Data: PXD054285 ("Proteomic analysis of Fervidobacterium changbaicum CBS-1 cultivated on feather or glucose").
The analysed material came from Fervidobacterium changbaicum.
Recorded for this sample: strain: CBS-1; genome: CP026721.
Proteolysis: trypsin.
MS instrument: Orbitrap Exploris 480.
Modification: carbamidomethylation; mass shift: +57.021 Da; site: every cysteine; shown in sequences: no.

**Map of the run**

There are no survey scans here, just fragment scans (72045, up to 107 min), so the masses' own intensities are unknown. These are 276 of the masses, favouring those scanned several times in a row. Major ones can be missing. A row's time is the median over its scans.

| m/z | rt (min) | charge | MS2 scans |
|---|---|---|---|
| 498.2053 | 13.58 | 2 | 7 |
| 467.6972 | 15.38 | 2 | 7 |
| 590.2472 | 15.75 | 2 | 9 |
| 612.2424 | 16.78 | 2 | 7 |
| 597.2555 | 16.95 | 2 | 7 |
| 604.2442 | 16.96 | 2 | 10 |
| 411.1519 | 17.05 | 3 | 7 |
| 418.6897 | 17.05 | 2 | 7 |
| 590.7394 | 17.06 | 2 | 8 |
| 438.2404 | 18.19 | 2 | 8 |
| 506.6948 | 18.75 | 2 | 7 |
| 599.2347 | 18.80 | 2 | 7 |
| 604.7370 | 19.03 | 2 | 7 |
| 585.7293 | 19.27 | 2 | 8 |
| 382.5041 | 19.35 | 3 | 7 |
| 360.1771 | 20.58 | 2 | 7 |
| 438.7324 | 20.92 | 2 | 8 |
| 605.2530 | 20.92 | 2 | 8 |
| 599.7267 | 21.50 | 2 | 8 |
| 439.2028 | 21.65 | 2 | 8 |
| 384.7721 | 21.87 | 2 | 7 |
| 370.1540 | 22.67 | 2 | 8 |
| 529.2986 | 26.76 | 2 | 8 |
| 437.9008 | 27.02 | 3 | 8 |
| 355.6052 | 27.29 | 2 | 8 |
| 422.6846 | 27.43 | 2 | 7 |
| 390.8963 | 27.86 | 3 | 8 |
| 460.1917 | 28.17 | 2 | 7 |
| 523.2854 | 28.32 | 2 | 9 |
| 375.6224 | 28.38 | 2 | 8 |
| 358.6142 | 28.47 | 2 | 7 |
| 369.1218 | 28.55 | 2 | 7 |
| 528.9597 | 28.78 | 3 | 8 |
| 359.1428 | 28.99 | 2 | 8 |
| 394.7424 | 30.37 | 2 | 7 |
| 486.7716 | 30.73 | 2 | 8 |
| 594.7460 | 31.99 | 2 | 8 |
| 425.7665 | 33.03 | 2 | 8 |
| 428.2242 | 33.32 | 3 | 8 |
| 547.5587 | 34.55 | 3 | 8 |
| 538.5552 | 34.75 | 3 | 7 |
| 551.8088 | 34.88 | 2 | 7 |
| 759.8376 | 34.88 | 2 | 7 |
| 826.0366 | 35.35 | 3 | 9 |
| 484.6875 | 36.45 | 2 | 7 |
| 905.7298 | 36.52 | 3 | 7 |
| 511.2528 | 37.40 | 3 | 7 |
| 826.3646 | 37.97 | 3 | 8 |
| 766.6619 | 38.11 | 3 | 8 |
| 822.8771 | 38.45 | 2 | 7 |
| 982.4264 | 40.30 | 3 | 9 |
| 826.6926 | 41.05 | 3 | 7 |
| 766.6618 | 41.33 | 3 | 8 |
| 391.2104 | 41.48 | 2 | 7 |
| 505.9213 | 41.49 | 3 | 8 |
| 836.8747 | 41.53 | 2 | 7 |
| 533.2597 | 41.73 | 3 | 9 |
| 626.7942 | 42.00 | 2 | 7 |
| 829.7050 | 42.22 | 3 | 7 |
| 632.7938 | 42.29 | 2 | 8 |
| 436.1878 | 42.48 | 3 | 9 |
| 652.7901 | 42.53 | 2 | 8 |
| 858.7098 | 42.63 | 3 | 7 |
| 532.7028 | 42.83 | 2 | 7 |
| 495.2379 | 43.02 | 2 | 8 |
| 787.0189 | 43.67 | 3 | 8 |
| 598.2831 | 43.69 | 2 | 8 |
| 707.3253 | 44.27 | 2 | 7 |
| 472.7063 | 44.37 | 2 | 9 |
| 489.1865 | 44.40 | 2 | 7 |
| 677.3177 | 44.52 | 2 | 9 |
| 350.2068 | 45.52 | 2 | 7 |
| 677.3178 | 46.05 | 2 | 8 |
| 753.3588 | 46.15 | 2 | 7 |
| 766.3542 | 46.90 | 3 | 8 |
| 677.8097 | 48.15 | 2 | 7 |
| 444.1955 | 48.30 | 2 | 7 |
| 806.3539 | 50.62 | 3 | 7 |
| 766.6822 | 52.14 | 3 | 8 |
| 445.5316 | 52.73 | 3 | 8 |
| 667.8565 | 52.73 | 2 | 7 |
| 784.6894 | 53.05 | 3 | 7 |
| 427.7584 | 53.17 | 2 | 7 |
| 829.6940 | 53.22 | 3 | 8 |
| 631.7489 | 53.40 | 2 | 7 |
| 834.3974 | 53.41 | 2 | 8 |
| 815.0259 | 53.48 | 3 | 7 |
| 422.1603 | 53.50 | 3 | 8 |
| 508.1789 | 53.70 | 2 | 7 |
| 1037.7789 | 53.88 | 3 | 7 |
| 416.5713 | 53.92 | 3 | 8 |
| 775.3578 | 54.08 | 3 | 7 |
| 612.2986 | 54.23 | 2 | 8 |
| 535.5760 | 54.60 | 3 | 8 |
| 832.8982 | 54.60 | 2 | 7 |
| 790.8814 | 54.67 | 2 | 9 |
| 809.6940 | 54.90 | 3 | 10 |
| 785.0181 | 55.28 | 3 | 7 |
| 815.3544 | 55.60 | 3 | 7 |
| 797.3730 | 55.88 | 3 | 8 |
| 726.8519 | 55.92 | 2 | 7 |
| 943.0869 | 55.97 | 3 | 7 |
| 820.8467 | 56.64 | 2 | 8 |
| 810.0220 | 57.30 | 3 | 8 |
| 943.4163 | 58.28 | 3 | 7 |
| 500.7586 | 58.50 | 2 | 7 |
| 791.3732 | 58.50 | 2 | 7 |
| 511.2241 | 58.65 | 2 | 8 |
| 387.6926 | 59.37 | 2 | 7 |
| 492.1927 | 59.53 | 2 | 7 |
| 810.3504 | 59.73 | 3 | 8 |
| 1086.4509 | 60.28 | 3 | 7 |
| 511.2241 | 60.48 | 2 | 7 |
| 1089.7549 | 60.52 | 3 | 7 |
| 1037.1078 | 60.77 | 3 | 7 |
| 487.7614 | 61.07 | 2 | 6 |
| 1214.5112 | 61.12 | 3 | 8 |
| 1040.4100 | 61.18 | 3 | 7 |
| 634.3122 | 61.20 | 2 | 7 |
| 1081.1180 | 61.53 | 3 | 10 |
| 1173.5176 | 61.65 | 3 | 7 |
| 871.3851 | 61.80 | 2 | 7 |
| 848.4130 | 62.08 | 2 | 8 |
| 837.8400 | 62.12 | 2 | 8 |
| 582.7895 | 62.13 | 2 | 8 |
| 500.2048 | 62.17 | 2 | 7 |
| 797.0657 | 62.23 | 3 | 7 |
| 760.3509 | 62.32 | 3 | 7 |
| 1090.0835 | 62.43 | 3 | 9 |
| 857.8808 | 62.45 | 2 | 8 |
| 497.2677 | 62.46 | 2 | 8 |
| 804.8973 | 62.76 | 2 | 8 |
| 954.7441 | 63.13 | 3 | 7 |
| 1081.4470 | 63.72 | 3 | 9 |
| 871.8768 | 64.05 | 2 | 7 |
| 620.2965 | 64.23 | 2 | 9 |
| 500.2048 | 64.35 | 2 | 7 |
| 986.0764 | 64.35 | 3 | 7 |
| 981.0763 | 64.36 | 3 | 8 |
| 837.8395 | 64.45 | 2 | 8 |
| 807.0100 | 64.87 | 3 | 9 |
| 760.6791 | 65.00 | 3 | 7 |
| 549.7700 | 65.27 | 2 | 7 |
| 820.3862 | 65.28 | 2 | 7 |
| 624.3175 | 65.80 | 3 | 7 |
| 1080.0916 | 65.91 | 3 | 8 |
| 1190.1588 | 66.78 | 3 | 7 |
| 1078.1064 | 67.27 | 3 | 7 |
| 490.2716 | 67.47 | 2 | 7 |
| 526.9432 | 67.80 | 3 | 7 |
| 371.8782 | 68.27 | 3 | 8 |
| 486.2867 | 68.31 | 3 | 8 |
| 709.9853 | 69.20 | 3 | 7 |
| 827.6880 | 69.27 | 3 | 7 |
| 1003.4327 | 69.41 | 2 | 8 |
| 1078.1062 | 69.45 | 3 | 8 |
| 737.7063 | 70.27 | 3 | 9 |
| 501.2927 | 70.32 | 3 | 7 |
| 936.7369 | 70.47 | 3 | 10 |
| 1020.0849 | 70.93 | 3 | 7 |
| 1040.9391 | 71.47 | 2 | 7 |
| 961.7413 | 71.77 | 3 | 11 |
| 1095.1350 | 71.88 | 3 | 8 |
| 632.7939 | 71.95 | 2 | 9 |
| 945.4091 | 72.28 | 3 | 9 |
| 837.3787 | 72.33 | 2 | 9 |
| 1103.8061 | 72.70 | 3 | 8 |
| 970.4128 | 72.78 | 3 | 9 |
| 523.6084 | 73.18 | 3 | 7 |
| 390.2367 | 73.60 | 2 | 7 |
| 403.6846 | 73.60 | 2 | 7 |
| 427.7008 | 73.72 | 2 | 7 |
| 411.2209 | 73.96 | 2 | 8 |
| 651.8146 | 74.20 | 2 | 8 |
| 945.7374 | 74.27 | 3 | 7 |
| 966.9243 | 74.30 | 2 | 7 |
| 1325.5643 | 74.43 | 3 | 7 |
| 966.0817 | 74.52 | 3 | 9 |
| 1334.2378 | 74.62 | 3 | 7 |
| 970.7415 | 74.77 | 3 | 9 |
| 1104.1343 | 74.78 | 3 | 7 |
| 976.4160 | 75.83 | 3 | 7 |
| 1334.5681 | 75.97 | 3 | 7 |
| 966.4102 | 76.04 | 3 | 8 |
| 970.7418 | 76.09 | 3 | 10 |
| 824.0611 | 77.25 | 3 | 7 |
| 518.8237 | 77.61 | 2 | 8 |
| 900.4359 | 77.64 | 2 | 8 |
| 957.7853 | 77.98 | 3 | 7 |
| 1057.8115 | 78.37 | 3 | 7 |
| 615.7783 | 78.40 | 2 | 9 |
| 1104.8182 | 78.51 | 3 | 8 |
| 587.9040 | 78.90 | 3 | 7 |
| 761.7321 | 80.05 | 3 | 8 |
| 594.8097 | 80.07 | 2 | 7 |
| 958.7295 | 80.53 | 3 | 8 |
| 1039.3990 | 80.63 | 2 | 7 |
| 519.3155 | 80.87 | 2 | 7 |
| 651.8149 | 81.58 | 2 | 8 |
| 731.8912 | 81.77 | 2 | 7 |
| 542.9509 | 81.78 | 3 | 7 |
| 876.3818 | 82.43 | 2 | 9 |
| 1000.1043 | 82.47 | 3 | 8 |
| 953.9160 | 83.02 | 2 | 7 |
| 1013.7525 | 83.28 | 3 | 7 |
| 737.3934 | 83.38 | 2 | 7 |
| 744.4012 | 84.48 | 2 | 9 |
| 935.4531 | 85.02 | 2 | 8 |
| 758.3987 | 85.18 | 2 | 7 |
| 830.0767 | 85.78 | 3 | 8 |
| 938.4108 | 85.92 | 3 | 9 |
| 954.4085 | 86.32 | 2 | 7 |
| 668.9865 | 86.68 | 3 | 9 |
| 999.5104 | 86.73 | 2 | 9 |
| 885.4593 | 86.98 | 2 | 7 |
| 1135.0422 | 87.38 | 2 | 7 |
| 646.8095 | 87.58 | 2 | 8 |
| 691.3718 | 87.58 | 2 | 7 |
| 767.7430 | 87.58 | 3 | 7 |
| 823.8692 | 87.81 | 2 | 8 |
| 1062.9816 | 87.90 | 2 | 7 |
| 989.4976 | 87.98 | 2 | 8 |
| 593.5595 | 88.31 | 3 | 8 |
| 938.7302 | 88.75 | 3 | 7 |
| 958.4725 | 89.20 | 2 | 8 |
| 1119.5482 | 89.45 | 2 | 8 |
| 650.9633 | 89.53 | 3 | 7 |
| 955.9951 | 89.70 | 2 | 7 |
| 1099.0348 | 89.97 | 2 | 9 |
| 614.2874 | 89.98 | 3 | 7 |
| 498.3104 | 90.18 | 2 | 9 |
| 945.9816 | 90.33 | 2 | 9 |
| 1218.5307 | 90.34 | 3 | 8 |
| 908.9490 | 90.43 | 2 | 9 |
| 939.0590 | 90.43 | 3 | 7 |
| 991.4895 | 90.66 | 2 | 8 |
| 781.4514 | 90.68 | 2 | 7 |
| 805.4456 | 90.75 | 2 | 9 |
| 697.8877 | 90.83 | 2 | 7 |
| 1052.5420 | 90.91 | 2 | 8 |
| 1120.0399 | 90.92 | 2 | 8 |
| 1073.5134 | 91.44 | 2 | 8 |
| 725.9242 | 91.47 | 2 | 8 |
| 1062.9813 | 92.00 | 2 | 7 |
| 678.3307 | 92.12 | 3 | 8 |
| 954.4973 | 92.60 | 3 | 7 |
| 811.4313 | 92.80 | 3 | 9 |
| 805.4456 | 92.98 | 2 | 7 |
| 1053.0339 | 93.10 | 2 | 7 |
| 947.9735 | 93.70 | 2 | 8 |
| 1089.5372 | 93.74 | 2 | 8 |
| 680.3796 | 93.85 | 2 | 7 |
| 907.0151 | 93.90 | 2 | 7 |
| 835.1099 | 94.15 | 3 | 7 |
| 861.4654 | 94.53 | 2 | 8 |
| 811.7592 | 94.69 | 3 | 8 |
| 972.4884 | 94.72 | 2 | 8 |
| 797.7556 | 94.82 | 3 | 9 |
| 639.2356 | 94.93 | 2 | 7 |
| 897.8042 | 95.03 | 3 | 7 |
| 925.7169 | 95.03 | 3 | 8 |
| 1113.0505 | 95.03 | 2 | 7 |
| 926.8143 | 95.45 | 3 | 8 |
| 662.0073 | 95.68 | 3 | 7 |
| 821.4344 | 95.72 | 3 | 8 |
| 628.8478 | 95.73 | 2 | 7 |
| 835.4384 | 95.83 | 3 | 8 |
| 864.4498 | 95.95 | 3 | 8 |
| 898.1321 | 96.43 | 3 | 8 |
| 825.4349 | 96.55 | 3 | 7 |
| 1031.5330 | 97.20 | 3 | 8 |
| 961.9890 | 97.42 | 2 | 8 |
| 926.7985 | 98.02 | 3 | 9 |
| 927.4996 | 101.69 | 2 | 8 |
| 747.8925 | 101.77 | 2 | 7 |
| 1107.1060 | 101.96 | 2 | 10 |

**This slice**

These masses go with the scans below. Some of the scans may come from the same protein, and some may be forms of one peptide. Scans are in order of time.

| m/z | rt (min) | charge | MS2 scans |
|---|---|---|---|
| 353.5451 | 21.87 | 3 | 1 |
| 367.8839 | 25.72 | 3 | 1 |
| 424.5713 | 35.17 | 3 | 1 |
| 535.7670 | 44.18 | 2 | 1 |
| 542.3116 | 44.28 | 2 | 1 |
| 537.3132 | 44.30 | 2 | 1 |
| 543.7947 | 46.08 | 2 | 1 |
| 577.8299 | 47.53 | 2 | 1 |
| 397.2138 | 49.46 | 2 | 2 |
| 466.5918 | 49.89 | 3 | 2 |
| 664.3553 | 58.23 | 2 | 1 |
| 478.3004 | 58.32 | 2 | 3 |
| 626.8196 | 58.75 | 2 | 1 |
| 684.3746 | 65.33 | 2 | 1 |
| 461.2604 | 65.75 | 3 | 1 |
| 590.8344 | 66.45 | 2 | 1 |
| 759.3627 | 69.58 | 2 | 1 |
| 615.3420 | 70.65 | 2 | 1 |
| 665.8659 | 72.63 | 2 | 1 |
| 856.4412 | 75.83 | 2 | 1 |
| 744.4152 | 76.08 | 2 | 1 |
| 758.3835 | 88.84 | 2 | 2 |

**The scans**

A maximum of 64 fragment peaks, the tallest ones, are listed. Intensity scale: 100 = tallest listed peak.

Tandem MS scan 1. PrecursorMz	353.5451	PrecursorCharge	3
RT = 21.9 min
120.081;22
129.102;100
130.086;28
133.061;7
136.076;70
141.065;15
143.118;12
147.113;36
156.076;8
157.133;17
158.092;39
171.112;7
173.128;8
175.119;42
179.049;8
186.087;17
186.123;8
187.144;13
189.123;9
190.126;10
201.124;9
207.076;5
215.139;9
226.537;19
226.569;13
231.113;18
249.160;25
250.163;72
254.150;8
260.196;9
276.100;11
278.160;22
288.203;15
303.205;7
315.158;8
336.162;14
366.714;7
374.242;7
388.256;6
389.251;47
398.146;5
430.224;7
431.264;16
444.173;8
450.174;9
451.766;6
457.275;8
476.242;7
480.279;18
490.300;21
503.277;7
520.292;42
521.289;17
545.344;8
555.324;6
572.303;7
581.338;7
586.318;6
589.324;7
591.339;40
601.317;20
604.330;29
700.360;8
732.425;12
Ranked matches:
- VGGLKTDQLK (0.99)
Protein: Polysaccharide export protein (CBS1_08485, A0ABX5QT95)
Fragment matches: y1 (147.113), y2 (260.196), y3 (388.256), y4 (503.277), y5 (604.330), y6 (732.425), y6^2+ (366.714), y8^2+ (451.766), y9^2+ (480.279), y1-NH3 (130.086), y5-H2O (586.318), a2 (129.102), a3 (186.123)

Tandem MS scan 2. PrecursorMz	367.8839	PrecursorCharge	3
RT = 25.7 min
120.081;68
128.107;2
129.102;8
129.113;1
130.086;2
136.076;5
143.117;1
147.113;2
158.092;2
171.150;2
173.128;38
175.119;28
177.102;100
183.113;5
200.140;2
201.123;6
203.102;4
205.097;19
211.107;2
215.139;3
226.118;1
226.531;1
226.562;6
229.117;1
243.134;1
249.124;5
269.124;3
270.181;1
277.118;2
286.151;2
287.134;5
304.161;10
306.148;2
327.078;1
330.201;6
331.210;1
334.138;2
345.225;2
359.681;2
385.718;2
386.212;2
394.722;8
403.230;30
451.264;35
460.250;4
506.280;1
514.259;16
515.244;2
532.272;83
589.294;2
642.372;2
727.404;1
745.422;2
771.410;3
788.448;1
Ranked matches:
- SIIEQTVRR (0.99)
Protein: Polysaccharide export protein (CBS1_08485, A0ABX5QT95)
Fragment matches: y1 (175.119), y5^2+ (330.201), y6^2+ (394.722), y7^2+ (451.264), b2 (201.123), y1-NH3 (158.092), y5-NH3 (642.372), y6-H2O^2+ (385.718), y6-NH3^2+ (386.212), b2-H2O (183.113), a2 (173.128), imm R (129.113)

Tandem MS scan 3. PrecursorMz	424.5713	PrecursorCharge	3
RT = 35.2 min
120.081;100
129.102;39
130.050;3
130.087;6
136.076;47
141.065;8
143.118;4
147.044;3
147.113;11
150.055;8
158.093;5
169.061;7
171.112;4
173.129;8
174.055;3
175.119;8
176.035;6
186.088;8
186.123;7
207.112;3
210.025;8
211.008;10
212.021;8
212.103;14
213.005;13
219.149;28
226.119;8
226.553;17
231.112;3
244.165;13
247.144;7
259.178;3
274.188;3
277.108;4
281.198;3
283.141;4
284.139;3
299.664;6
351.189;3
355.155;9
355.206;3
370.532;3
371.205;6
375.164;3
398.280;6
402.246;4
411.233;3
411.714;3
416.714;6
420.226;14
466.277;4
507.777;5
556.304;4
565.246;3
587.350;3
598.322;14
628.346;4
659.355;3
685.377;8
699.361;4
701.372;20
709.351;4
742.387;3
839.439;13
Ranked matches:
- GKIVFEPQEPK (0.99)
Protein: Polysaccharide export protein (CBS1_08485, A0ABX5QT95)
Fragment matches: y1 (147.113), y2 (244.165), y5 (598.322), y5^2+ (299.664), b2 (186.123), b4 (398.280), y1-H2O (129.102), y1-NH3 (130.087), y6-H2O (709.351), b3-H2O (281.198), imm F (120.081)

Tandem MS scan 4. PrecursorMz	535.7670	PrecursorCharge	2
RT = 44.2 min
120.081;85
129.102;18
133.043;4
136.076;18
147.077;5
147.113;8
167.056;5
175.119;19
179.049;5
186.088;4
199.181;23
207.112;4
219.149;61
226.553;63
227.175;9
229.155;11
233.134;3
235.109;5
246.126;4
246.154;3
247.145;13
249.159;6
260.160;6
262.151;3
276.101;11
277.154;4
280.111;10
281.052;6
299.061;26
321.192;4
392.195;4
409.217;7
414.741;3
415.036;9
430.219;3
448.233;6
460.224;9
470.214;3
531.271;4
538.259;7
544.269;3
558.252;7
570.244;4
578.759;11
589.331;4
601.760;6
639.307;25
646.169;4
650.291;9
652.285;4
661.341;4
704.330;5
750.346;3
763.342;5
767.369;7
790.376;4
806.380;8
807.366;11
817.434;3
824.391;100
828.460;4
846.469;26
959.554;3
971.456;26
Ranked matches:
- VFGQTEFSR (0.99)
Protein: Polysaccharide export protein (CBS1_08485, A0ABX5QT95)
Fragment matches: y1 (175.119), y2 (262.151), y3 (409.217), y4 (538.259), y5 (639.307), y6 (767.369), y7 (824.391), y8 (971.456), b2 (247.145), y3-NH3 (392.195), y6-NH3 (750.346), y7-H2O (806.380), y7-NH3 (807.366), a2 (219.149), internal-GQ (186.088), internal-FS-CO (207.112), internal-FS (235.109), imm F (120.081)

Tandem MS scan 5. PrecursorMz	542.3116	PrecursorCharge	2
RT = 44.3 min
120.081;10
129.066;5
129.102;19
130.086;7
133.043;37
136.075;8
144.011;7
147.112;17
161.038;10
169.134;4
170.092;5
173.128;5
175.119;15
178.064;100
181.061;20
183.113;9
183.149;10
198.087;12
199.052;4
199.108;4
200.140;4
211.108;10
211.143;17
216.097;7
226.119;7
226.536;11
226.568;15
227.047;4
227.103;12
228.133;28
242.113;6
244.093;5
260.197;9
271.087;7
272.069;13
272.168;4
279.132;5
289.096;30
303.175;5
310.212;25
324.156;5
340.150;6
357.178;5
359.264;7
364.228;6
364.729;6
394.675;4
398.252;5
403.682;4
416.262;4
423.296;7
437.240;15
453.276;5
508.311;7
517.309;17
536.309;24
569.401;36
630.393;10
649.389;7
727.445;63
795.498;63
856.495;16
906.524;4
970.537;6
Ranked matches:
- LNEPITIQR (0.99)
Protein: Polysaccharide export protein (CBS1_08485, A0ABX5QT95)
Fragment matches: y1 (175.119), y2 (303.175), y3 (416.262), y4 (517.309), y5 (630.393), y6 (727.445), y6^2+ (364.228), y7 (856.495), y8 (970.537), b2 (228.133), b3 (357.178), y3-H2O (398.252), b2-NH3 (211.108), b3-NH3 (340.150), a2 (200.140)

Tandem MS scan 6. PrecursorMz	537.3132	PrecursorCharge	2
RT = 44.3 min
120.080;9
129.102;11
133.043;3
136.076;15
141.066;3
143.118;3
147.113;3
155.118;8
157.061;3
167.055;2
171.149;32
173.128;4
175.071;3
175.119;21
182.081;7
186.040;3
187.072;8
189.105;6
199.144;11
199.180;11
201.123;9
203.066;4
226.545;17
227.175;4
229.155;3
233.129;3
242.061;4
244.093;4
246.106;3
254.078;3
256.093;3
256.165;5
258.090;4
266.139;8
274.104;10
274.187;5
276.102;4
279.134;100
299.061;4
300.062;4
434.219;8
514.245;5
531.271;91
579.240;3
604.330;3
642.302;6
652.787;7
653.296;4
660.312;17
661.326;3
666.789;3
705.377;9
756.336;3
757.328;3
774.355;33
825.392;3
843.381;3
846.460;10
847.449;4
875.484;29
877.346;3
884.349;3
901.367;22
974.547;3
Ranked matches:
- VVGLTTDQIK (0.90)
Protein: Polysaccharide export protein (CBS1_08485, A0ABX5QT95)
Fragment matches: y1 (147.113), y5 (604.330), y6 (705.377), y8 (875.484), y9 (974.547), b2 (199.144), b3 (256.165), y1-H2O (129.102), a2 (171.149)

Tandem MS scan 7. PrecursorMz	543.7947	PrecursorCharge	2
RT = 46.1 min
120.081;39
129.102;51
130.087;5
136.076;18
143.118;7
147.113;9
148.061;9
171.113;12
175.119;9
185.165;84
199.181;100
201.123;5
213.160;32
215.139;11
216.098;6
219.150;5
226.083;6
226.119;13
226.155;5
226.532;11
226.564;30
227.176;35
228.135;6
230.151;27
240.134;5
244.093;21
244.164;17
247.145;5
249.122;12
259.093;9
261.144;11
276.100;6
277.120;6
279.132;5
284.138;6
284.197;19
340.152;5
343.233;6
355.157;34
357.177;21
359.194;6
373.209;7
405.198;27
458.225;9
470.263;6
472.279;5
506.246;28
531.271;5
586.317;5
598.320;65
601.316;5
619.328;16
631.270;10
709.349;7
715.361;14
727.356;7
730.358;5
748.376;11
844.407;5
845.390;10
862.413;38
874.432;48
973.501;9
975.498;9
Compared with scan 3, this peptide measures about 185.12 Da lighter. Recurring here: scan 3's y1, y2 and y5. Shifted by that mass: scan 3's b4 to 213.160 (b2 here).
Ranked matches:
- IVFEPQEPK (0.99)
Protein: Polysaccharide export protein (CBS1_08485, A0ABX5QT95)
Fragment matches: y1 (147.113), y2 (244.164), y3 (373.209), y5 (598.320), y6 (727.356), y7 (874.432), y8 (973.501), b2 (213.160), y1-H2O (129.102), y1-NH3 (130.087), y2-H2O (226.155), y6-H2O (709.349), a2 (185.165), imm F (120.081)

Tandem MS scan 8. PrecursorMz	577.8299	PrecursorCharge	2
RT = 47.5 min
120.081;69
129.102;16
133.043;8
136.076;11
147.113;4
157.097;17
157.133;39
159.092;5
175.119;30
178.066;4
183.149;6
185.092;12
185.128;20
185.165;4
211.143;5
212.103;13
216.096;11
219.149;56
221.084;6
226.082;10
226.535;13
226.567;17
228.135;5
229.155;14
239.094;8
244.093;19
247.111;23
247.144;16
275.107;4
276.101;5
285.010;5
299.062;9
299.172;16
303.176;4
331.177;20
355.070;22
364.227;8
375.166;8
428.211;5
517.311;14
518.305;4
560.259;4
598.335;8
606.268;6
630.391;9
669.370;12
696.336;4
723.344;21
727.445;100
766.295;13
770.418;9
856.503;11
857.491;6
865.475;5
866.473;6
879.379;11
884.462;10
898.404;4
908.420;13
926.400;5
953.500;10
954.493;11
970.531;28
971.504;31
Relative to scan 5, this peptide measures about 71.04 Da heavier. The peaks in common include that scan's y1, y2, y4, y5, y6, y6^2+, y7 and y8. Shifted by that mass: that scan's b2 to 299.172 (b3 here), b3 to 428.211 (b4 here).
Ranked matches:
- ALNEPITIQR (0.99)
Protein: Polysaccharide export protein (CBS1_08485, A0ABX5QT95)
Fragment matches: y1 (175.119), y2 (303.176), y4 (517.311), y5 (630.391), y6 (727.445), y6^2+ (364.227), y7 (856.503), y8 (970.531), b2 (185.128), b3 (299.172), b4 (428.211), y8-NH3 (953.500), a2 (157.133)

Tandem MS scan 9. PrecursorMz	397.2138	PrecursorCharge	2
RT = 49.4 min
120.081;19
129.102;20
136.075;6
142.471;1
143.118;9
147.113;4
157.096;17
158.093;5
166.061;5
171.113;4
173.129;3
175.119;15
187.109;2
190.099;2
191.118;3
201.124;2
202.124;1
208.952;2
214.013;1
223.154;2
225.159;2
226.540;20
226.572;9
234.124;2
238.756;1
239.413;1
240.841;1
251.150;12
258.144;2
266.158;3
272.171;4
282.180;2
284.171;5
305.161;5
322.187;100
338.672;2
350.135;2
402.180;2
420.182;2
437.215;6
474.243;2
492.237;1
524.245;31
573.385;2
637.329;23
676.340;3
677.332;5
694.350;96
Ranked matches:
- VGLSDFR (0.99)
Protein: Polysaccharide export protein (CBS1_08485, A0ABX5QT95)
Fragment matches: y1 (175.119), y2 (322.187), y3 (437.215), y4 (524.245), y5 (637.329), y6 (694.350), b2 (157.096), y1-NH3 (158.093), y2-NH3 (305.161), y6-H2O (676.340), y6-H2O^2+ (338.672), a2 (129.102), internal-GL-CO (143.118), internal-GL (171.113), internal-LS-CO (173.129), internal-LS (201.124), internal-GLS (258.144), internal-SDF (350.135), imm F (120.081)

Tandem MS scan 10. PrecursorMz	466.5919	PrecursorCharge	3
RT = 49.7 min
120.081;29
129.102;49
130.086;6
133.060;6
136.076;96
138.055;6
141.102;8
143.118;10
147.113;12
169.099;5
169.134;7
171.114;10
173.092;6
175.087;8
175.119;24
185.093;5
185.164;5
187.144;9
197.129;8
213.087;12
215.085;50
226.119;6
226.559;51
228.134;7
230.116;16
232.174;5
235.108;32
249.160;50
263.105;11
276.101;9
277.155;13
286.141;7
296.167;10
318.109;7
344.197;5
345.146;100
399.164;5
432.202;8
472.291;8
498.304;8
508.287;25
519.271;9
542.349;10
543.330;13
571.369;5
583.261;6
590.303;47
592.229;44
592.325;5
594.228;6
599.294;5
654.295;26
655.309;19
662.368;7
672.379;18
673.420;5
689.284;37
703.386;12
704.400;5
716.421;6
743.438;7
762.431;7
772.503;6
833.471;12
Ranked matches:
- KPVFVTAM(+15.99)GYIR (0.90)
Protein: Polysaccharide export protein (CBS1_08485, A0ABX5QT95)
Fragment matches: y1 (175.119), y4 (508.287), b4 (472.291), b7 (743.438), b4-NH3^2+ (228.134), imm F (120.081), imm Y (136.076)

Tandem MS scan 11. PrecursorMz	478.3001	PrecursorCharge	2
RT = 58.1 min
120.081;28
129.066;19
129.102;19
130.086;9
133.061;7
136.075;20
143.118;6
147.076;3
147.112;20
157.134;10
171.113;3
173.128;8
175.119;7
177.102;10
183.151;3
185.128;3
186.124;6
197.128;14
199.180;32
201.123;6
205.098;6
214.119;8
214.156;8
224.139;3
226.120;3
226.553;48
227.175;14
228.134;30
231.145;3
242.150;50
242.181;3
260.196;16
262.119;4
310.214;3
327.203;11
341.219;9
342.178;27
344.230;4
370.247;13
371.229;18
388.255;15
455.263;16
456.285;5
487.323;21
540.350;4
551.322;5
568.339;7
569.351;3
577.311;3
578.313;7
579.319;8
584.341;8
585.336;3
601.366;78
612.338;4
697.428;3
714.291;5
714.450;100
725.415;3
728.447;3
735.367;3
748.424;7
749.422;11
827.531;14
Ranked matches:
- GAILNVQLK (0.99)
Protein: Polysaccharide export protein (CBS1_08485, A0ABX5QT95)
Fragment matches: y1 (147.112), y2 (260.196), y3 (388.255), y4 (487.323), y5 (601.366), y6 (714.450), y7 (827.531), b2 (129.066), b3 (242.150), b6 (568.339), y1-H2O (129.102), y1-NH3 (130.086), y3-H2O (370.247), y3-NH3 (371.229), y5-NH3 (584.341), y6-NH3 (697.428), b3-H2O (224.139), b6-NH3 (551.322), a3 (214.156), a6 (540.350), internal-AI-CO (157.134), internal-AI (185.128), internal-NV-CO (186.124), internal-IL-CO (199.180), internal-NV (214.119), internal-IL (227.175), internal-LN (228.134), internal-LNV (327.203), internal-ILN (341.219), internal-NVQ (342.178), internal-LNVQ (455.263)

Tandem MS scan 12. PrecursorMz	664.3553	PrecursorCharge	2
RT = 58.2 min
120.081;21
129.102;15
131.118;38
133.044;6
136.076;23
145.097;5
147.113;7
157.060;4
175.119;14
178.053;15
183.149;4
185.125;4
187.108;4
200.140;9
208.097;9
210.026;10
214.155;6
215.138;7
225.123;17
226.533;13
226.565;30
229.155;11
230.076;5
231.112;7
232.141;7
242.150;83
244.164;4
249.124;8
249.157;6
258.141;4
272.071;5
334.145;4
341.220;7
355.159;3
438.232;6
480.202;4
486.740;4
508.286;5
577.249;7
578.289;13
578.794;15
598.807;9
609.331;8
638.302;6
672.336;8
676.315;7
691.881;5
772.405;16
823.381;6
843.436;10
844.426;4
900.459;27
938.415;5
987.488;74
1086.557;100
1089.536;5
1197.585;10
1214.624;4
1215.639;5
Ranked matches:
- IQVSGAYTYIGR (0.99)
Protein: Polysaccharide export protein (CBS1_08485, A0ABX5QT95)
Fragment matches: y1 (175.119), y2 (232.141), y4 (508.286), y5 (609.331), y6 (772.405), y7 (843.436), y8 (900.459), y9 (987.488), y10 (1086.557), y11 (1214.624), b2 (242.150), b3 (341.220), y11-NH3 (1197.585), y11-H2O^2+ (598.807), b2-NH3 (225.123), a2 (214.155), internal-VS (187.108), imm Y (136.076)

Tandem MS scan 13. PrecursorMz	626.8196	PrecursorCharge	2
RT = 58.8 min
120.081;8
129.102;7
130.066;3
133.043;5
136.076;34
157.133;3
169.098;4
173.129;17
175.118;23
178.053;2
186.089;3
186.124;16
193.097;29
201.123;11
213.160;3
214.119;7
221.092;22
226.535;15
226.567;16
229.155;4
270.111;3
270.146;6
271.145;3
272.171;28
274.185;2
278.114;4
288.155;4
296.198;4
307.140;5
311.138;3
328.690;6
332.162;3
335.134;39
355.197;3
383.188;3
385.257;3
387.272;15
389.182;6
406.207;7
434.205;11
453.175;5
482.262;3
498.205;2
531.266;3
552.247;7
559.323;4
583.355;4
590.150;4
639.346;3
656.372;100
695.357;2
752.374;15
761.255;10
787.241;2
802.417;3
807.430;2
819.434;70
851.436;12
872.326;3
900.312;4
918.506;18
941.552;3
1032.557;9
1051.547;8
Ranked matches:
- GYNVYPGDIVR (0.99)
Protein: Polysaccharide export protein (CBS1_08485, A0ABX5QT95)
Fragment matches: y1 (175.118), y2 (274.185), y3 (387.272), y5 (559.323), y6 (656.372), y6^2+ (328.690), y7 (819.434), y8 (918.506), y9 (1032.557), b2 (221.092), b3 (335.134), b4 (434.205), y6-NH3 (639.346), y7-NH3 (802.417), a2 (193.097), a3 (307.140), a4 (406.207), internal-NV-CO (186.124), internal-IV (213.160), internal-NV (214.119), internal-PGD (270.111), internal-YN (278.114), internal-PGDIV (482.262), imm Y (136.076)

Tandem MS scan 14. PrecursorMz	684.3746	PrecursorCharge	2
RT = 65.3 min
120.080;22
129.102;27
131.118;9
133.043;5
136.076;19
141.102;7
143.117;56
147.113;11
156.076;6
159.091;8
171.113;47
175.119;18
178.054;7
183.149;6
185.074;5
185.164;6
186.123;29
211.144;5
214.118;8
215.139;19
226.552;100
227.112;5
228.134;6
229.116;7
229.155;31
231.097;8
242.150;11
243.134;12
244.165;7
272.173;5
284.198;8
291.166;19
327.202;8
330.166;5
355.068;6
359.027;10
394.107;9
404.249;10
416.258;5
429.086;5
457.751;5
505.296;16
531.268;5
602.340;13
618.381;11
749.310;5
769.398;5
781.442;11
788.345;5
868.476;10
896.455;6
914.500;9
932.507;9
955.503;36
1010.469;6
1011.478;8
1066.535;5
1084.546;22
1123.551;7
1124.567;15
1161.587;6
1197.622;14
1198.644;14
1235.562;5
Ranked matches:
- AVLESSYLTISGK (0.99)
Protein: Polysaccharide export protein (CBS1_08485, A0ABX5QT95)
Fragment matches: y1 (147.113), y3 (291.166), y4 (404.249), y5 (505.296), y6 (618.381), y7 (781.442), y8 (868.476), y9 (955.503), y10 (1084.546), y11 (1197.622), b2 (171.113), b3 (284.198), y1-H2O (129.102), y2-H2O (186.123), y10-H2O (1066.535), a2 (143.117), internal-LES (330.166), imm Y (136.076)

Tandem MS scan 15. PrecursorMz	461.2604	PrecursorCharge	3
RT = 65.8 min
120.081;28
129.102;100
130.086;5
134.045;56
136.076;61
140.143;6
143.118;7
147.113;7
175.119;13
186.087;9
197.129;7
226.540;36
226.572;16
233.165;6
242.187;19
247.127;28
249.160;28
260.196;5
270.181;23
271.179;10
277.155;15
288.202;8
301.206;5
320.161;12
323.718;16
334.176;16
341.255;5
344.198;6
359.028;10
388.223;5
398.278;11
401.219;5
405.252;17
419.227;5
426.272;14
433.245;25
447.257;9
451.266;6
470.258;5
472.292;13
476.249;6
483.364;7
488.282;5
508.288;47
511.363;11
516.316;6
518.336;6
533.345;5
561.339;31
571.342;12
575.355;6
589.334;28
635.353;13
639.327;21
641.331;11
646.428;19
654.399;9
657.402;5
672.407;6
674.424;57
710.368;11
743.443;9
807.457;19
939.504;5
Relative to scan 10, the neutral mass is about 15.99 Da lighter. The peaks in common include scan 10's b4, b7, y1 and y4.
Ranked matches:
- KPVFVTAMGYIR (0.99)
Protein: Polysaccharide export protein (CBS1_08485, A0ABX5QT95)
Fragment matches: y1 (175.119), y2 (288.202), y3 (451.266), y4 (508.288), y5 (639.327), y6 (710.368), b4 (472.292), b6 (672.407), b7 (743.443), y2-NH3 (271.179), b6-H2O (654.399), internal-GYI (334.176), internal-PVF (344.198), internal-FVTA (419.227), internal-VFVT (447.257), imm F (120.081), imm Y (136.076)

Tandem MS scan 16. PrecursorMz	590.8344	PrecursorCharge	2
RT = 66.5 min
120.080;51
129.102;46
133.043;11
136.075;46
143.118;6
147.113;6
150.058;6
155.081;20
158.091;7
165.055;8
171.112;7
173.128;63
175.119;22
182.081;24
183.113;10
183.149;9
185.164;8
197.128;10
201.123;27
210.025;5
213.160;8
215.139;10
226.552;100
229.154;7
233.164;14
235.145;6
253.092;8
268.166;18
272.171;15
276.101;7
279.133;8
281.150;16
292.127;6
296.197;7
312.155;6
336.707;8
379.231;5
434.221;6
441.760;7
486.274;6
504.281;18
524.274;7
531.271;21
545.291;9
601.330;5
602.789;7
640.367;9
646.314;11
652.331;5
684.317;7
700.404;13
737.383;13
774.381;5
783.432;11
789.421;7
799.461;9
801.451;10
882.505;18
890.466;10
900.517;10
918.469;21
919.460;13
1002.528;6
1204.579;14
Ranked matches:
- FIKDPVVTVY (0.99)
Protein: Polysaccharide export protein (CBS1_08485, A0ABX5QT95)
Fragment matches: y1 (182.081), y2 (281.150), b4 (504.281), b5 (601.330), b6 (700.404), b7 (799.461), b8 (900.517), b4-H2O (486.274), b8-H2O (882.505), b8-H2O^2+ (441.760), a2 (233.164), internal-PVV (296.197), internal-DPV (312.155), imm F (120.080), imm Y (136.075)

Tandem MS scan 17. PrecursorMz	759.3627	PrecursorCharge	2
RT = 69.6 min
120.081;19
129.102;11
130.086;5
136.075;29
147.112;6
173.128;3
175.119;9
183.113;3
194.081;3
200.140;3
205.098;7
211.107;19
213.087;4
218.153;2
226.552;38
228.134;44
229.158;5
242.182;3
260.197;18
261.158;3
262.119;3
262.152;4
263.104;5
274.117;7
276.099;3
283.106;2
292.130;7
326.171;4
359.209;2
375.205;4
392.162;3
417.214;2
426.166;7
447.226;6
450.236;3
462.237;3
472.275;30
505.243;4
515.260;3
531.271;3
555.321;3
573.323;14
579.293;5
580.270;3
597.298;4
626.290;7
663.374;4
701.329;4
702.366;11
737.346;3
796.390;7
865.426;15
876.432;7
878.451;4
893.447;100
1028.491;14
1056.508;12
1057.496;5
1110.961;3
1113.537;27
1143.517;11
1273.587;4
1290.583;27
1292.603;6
Ranked matches:
- VQFDYYETPDLK (0.99)
Protein: Polysaccharide export protein (CBS1_08485, A0ABX5QT95)
Fragment matches: y1 (147.112), y2 (260.197), y4 (472.275), y5 (573.323), y6 (702.366), y7 (865.426), y8 (1028.491), y10 (1290.583), b2 (228.134), b3 (375.205), y1-H2O (129.102), y1-NH3 (130.086), b2-NH3 (211.107), a2 (200.140), internal-PD (213.087), internal-FD (263.104), internal-PDL (326.171), internal-FDY (426.166), imm F (120.081), imm Y (136.075)

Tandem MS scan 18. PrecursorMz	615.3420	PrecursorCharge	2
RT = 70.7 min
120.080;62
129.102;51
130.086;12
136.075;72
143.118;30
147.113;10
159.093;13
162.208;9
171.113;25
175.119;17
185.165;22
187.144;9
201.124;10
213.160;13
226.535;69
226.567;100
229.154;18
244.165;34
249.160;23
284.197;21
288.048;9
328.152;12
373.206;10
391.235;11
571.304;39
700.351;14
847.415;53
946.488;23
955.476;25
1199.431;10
Ranked matches:
- GLIVFEPTEPK (0.99)
Protein: Polysaccharide export protein (CBS1_08485, A0ABX5QT95)
Fragment matches: y1 (147.113), y2 (244.165), y3 (373.206), y5 (571.304), y6 (700.351), y7 (847.415), y8 (946.488), b2 (171.113), b3 (284.197), y1-H2O (129.102), y1-NH3 (130.086), a2 (143.118), internal-IV-CO (185.165), internal-IV (213.160), internal-EPT (328.152), imm F (120.080)

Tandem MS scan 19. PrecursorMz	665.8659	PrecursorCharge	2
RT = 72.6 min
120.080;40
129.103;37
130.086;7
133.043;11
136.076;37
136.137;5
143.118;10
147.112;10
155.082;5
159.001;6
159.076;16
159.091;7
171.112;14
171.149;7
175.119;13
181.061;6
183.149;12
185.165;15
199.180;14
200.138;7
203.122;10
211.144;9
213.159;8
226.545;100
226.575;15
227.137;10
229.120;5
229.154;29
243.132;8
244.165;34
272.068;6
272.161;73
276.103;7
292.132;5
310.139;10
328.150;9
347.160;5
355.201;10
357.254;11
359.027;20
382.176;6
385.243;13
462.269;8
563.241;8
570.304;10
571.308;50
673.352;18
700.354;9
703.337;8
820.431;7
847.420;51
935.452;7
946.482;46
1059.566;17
Against scan 18, the neutral mass is about 101.05 Da heavier. Shared peaks include that scan's y1, y2, y5, y6, y7 and y8. Shifted by that mass: that scan's b2 to 272.161 (b3 here), b3 to 385.243 (b4 here).
Ranked matches:
- TGLIVFEPTEPK (0.99)
Protein: Polysaccharide export protein (CBS1_08485, A0ABX5QT95)
Fragment matches: y1 (147.112), y2 (244.165), y5 (571.308), y6 (700.354), y7 (847.420), y8 (946.482), y9 (1059.566), b2 (159.076), b3 (272.161), b4 (385.243), y1-H2O (129.103), y1-NH3 (130.086), y2-NH3 (227.137), y3-H2O (355.201), internal-GL-CO (143.118), internal-GL (171.112), internal-IV-CO (185.165), internal-IV (213.159), internal-EPT-H2O (310.139), internal-EPT (328.150), imm F (120.080)

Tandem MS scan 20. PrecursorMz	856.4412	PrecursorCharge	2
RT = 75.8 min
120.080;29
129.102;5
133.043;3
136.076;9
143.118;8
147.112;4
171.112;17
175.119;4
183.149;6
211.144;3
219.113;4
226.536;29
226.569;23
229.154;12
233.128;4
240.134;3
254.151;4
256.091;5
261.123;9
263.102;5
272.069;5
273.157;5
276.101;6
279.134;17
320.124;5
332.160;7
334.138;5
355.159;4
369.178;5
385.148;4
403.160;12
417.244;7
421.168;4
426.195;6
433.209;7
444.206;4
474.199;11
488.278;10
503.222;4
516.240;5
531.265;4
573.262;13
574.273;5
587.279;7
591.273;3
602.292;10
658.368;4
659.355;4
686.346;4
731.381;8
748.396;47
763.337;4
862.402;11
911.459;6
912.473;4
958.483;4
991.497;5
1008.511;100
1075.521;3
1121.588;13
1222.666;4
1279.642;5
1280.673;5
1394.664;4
Ranked matches:
- VAFDGTIPYPYAGNVK (0.99)
Protein: Polysaccharide export protein (CBS1_08485, A0ABX5QT95)
Fragment matches: y1 (147.112), y4 (417.244), y5 (488.278), y7 (748.396), y8 (911.459), y9 (1008.511), y10 (1121.588), b2 (171.112), b4 (433.209), b6 (591.273), y1-H2O (129.102), y2-NH3 (229.154), b6-H2O (573.262), b7-H2O (686.346), a2 (143.118), internal-IP-CO (183.149), internal-IP (211.144), internal-AF (219.113), internal-PY-CO (233.128), internal-PY (261.123), internal-FD (263.102), internal-FDG (320.124), internal-PYA (332.160), internal-AFD (334.138), internal-FDGT (421.168), internal-PYAGN (503.222), internal-PYAGNV (602.292), imm F (120.080), imm Y (136.076)

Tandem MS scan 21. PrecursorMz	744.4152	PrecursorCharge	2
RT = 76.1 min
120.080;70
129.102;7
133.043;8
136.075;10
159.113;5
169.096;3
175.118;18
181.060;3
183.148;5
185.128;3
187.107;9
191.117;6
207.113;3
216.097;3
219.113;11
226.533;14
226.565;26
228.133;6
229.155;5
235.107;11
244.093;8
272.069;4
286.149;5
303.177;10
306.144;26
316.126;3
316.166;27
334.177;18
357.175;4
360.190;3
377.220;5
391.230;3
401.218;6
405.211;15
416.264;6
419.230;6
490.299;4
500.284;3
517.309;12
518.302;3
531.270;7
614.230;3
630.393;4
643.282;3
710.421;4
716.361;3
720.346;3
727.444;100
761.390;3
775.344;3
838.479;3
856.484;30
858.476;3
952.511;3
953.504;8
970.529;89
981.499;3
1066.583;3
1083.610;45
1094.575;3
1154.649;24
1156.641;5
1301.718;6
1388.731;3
Against scan 8, this peptide measures about 333.17 Da heavier. Recurring here: that scan's y1, y2, y4, y5, y6, y7 and y8. Shifted by that mass: scan 8's b2 to 518.302 (b5 here), b4 to 761.390 (b7 here).
Ranked matches:
- VSFALNEPITIQR (0.99)
Protein: Polysaccharide export protein (CBS1_08485, A0ABX5QT95)
Fragment matches: y1 (175.118), y2 (303.177), y3 (416.264), y4 (517.309), y5 (630.393), y6 (727.444), y7 (856.484), y8 (970.529), y9 (1083.610), y10 (1154.649), y11 (1301.718), y12 (1388.731), b2 (187.107), b3 (334.177), b4 (405.211), b5 (518.302), b7 (761.390), y2-NH3 (286.149), y6-NH3 (710.421), y7-H2O (838.479), y8-H2O (952.511), y9-NH3 (1066.583), b2-H2O (169.096), b3-H2O (316.166), b5-H2O (500.284), b9-H2O (953.504), a2 (159.113), a4 (377.220), a5 (490.299), internal-AL (185.128), internal-FA-CO (191.117), internal-SF-CO (207.113), internal-NE-CO (216.097), internal-FA (219.113), internal-LN (228.133), internal-SF (235.107), internal-NE (244.093), internal-SFA (306.144), internal-LNE (357.175), internal-SFAL (419.230), imm F (120.080)

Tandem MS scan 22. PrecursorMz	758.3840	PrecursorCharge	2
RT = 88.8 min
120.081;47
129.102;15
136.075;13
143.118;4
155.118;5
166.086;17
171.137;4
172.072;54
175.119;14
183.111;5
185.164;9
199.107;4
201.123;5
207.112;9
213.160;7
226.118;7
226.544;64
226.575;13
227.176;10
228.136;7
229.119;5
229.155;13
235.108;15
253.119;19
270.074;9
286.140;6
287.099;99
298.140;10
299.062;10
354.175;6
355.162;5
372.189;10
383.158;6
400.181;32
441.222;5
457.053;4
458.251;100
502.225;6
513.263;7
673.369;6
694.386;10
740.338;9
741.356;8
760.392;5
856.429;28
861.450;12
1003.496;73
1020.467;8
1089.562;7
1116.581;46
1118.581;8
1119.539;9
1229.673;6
Ranked matches:
- NGDIIFVPSDPWR (0.99)
Protein: Polysaccharide export protein (CBS1_08485, A0ABX5QT95)
Fragment matches: y1 (175.119), y3 (458.251), y7 (856.429), y8 (1003.496), y9 (1116.581), y10 (1229.673), b2 (172.072), b3 (287.099), b4 (400.181), b5 (513.263), y3-NH3 (441.222), y6-NH3 (740.338), b3-NH3 (270.074), b4-NH3 (383.158), a4 (372.189), internal-DI-CO (201.123), internal-II (227.176), internal-DI (229.119), internal-GDI (286.140), imm F (120.081)

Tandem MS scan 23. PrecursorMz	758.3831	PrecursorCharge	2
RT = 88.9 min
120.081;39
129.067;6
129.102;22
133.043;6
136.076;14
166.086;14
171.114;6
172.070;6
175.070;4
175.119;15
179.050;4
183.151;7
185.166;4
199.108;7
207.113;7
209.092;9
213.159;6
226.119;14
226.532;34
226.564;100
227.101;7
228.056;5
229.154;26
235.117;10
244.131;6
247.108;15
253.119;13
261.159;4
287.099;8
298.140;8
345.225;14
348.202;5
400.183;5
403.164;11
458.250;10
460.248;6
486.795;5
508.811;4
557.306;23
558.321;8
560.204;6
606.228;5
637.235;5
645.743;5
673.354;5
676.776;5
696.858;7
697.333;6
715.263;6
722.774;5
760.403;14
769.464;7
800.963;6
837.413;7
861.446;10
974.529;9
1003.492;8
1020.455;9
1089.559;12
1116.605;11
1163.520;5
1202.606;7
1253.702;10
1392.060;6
The same precursor as scan 22 and at about the same time. The peaks in common include that scan's b2, b3, b4, y1, y3, y8 and y9.
Ranked matches:
- NGDIIFVPSDPWR (0.60)
Protein: Polysaccharide export protein (CBS1_08485, A0ABX5QT95), if the peptide is right
Fragment matches: y1 (175.119), y3 (458.250), y8 (1003.492), y9 (1116.605), b2 (172.070), b3 (287.099), b4 (400.183), imm F (120.081)

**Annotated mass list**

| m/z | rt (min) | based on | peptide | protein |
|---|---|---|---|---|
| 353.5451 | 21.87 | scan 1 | VGGLKTDQLK | Polysaccharide export protein (A0ABX5QT95) |
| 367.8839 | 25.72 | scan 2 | SIIEQTVRR | Polysaccharide export protein (A0ABX5QT95) |
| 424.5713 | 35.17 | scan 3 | GKIVFEPQEPK | Polysaccharide export protein (A0ABX5QT95) |
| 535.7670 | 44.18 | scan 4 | VFGQTEFSR | Polysaccharide export protein (A0ABX5QT95) |
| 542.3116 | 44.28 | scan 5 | LNEPITIQR | Polysaccharide export protein (A0ABX5QT95) |
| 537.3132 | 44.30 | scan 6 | VVGLTTDQIK | Polysaccharide export protein (A0ABX5QT95) |
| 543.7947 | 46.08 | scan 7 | IVFEPQEPK | Polysaccharide export protein (A0ABX5QT95) |
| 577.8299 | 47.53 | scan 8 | ALNEPITIQR | Polysaccharide export protein (A0ABX5QT95) |
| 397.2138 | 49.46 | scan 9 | VGLSDFR | Polysaccharide export protein (A0ABX5QT95) |
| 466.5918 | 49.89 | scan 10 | KPVFVTAM(+15.99)GYIR | Polysaccharide export protein (A0ABX5QT95) |
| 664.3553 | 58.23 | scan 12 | IQVSGAYTYIGR | Polysaccharide export protein (A0ABX5QT95) |
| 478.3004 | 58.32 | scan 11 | GAILNVQLK | Polysaccharide export protein (A0ABX5QT95) |
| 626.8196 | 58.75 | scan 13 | GYNVYPGDIVR | Polysaccharide export protein (A0ABX5QT95) |
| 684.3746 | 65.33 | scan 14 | AVLESSYLTISGK | Polysaccharide export protein (A0ABX5QT95) |
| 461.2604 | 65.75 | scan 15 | KPVFVTAMGYIR | Polysaccharide export protein (A0ABX5QT95) |
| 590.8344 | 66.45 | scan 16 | FIKDPVVTVY | Polysaccharide export protein (A0ABX5QT95) |
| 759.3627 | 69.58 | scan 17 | VQFDYYETPDLK | Polysaccharide export protein (A0ABX5QT95) |
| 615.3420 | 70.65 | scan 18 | GLIVFEPTEPK | Polysaccharide export protein (A0ABX5QT95) |
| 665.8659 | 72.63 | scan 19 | TGLIVFEPTEPK | Polysaccharide export protein (A0ABX5QT95) |
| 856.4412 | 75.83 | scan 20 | VAFDGTIPYPYAGNVK | Polysaccharide export protein (A0ABX5QT95) |
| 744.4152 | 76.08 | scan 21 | VSFALNEPITIQR | Polysaccharide export protein (A0ABX5QT95) |
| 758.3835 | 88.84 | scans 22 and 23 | NGDIIFVPSDPWR | Polysaccharide export protein (A0ABX5QT95) |

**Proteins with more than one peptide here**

- Scans 1, 2, 3, 4, 5, 6, 7, 8, 9, 10, 11, 12, 13, 14, 15, 16, 17, 18, 19, 20, 21 and 22: 21 peptides of Polysaccharide export protein (CBS1_08485, A0ABX5QT95). These scans cover residues 32-40, 44-88, 182-193, 215-227, 353-364, 373-382, 580-590, 738-750, 755-761, 784-804, 809-820, 1018-1028 and 1109-1121 of its 1148 residues. Scan 23 may belong here too.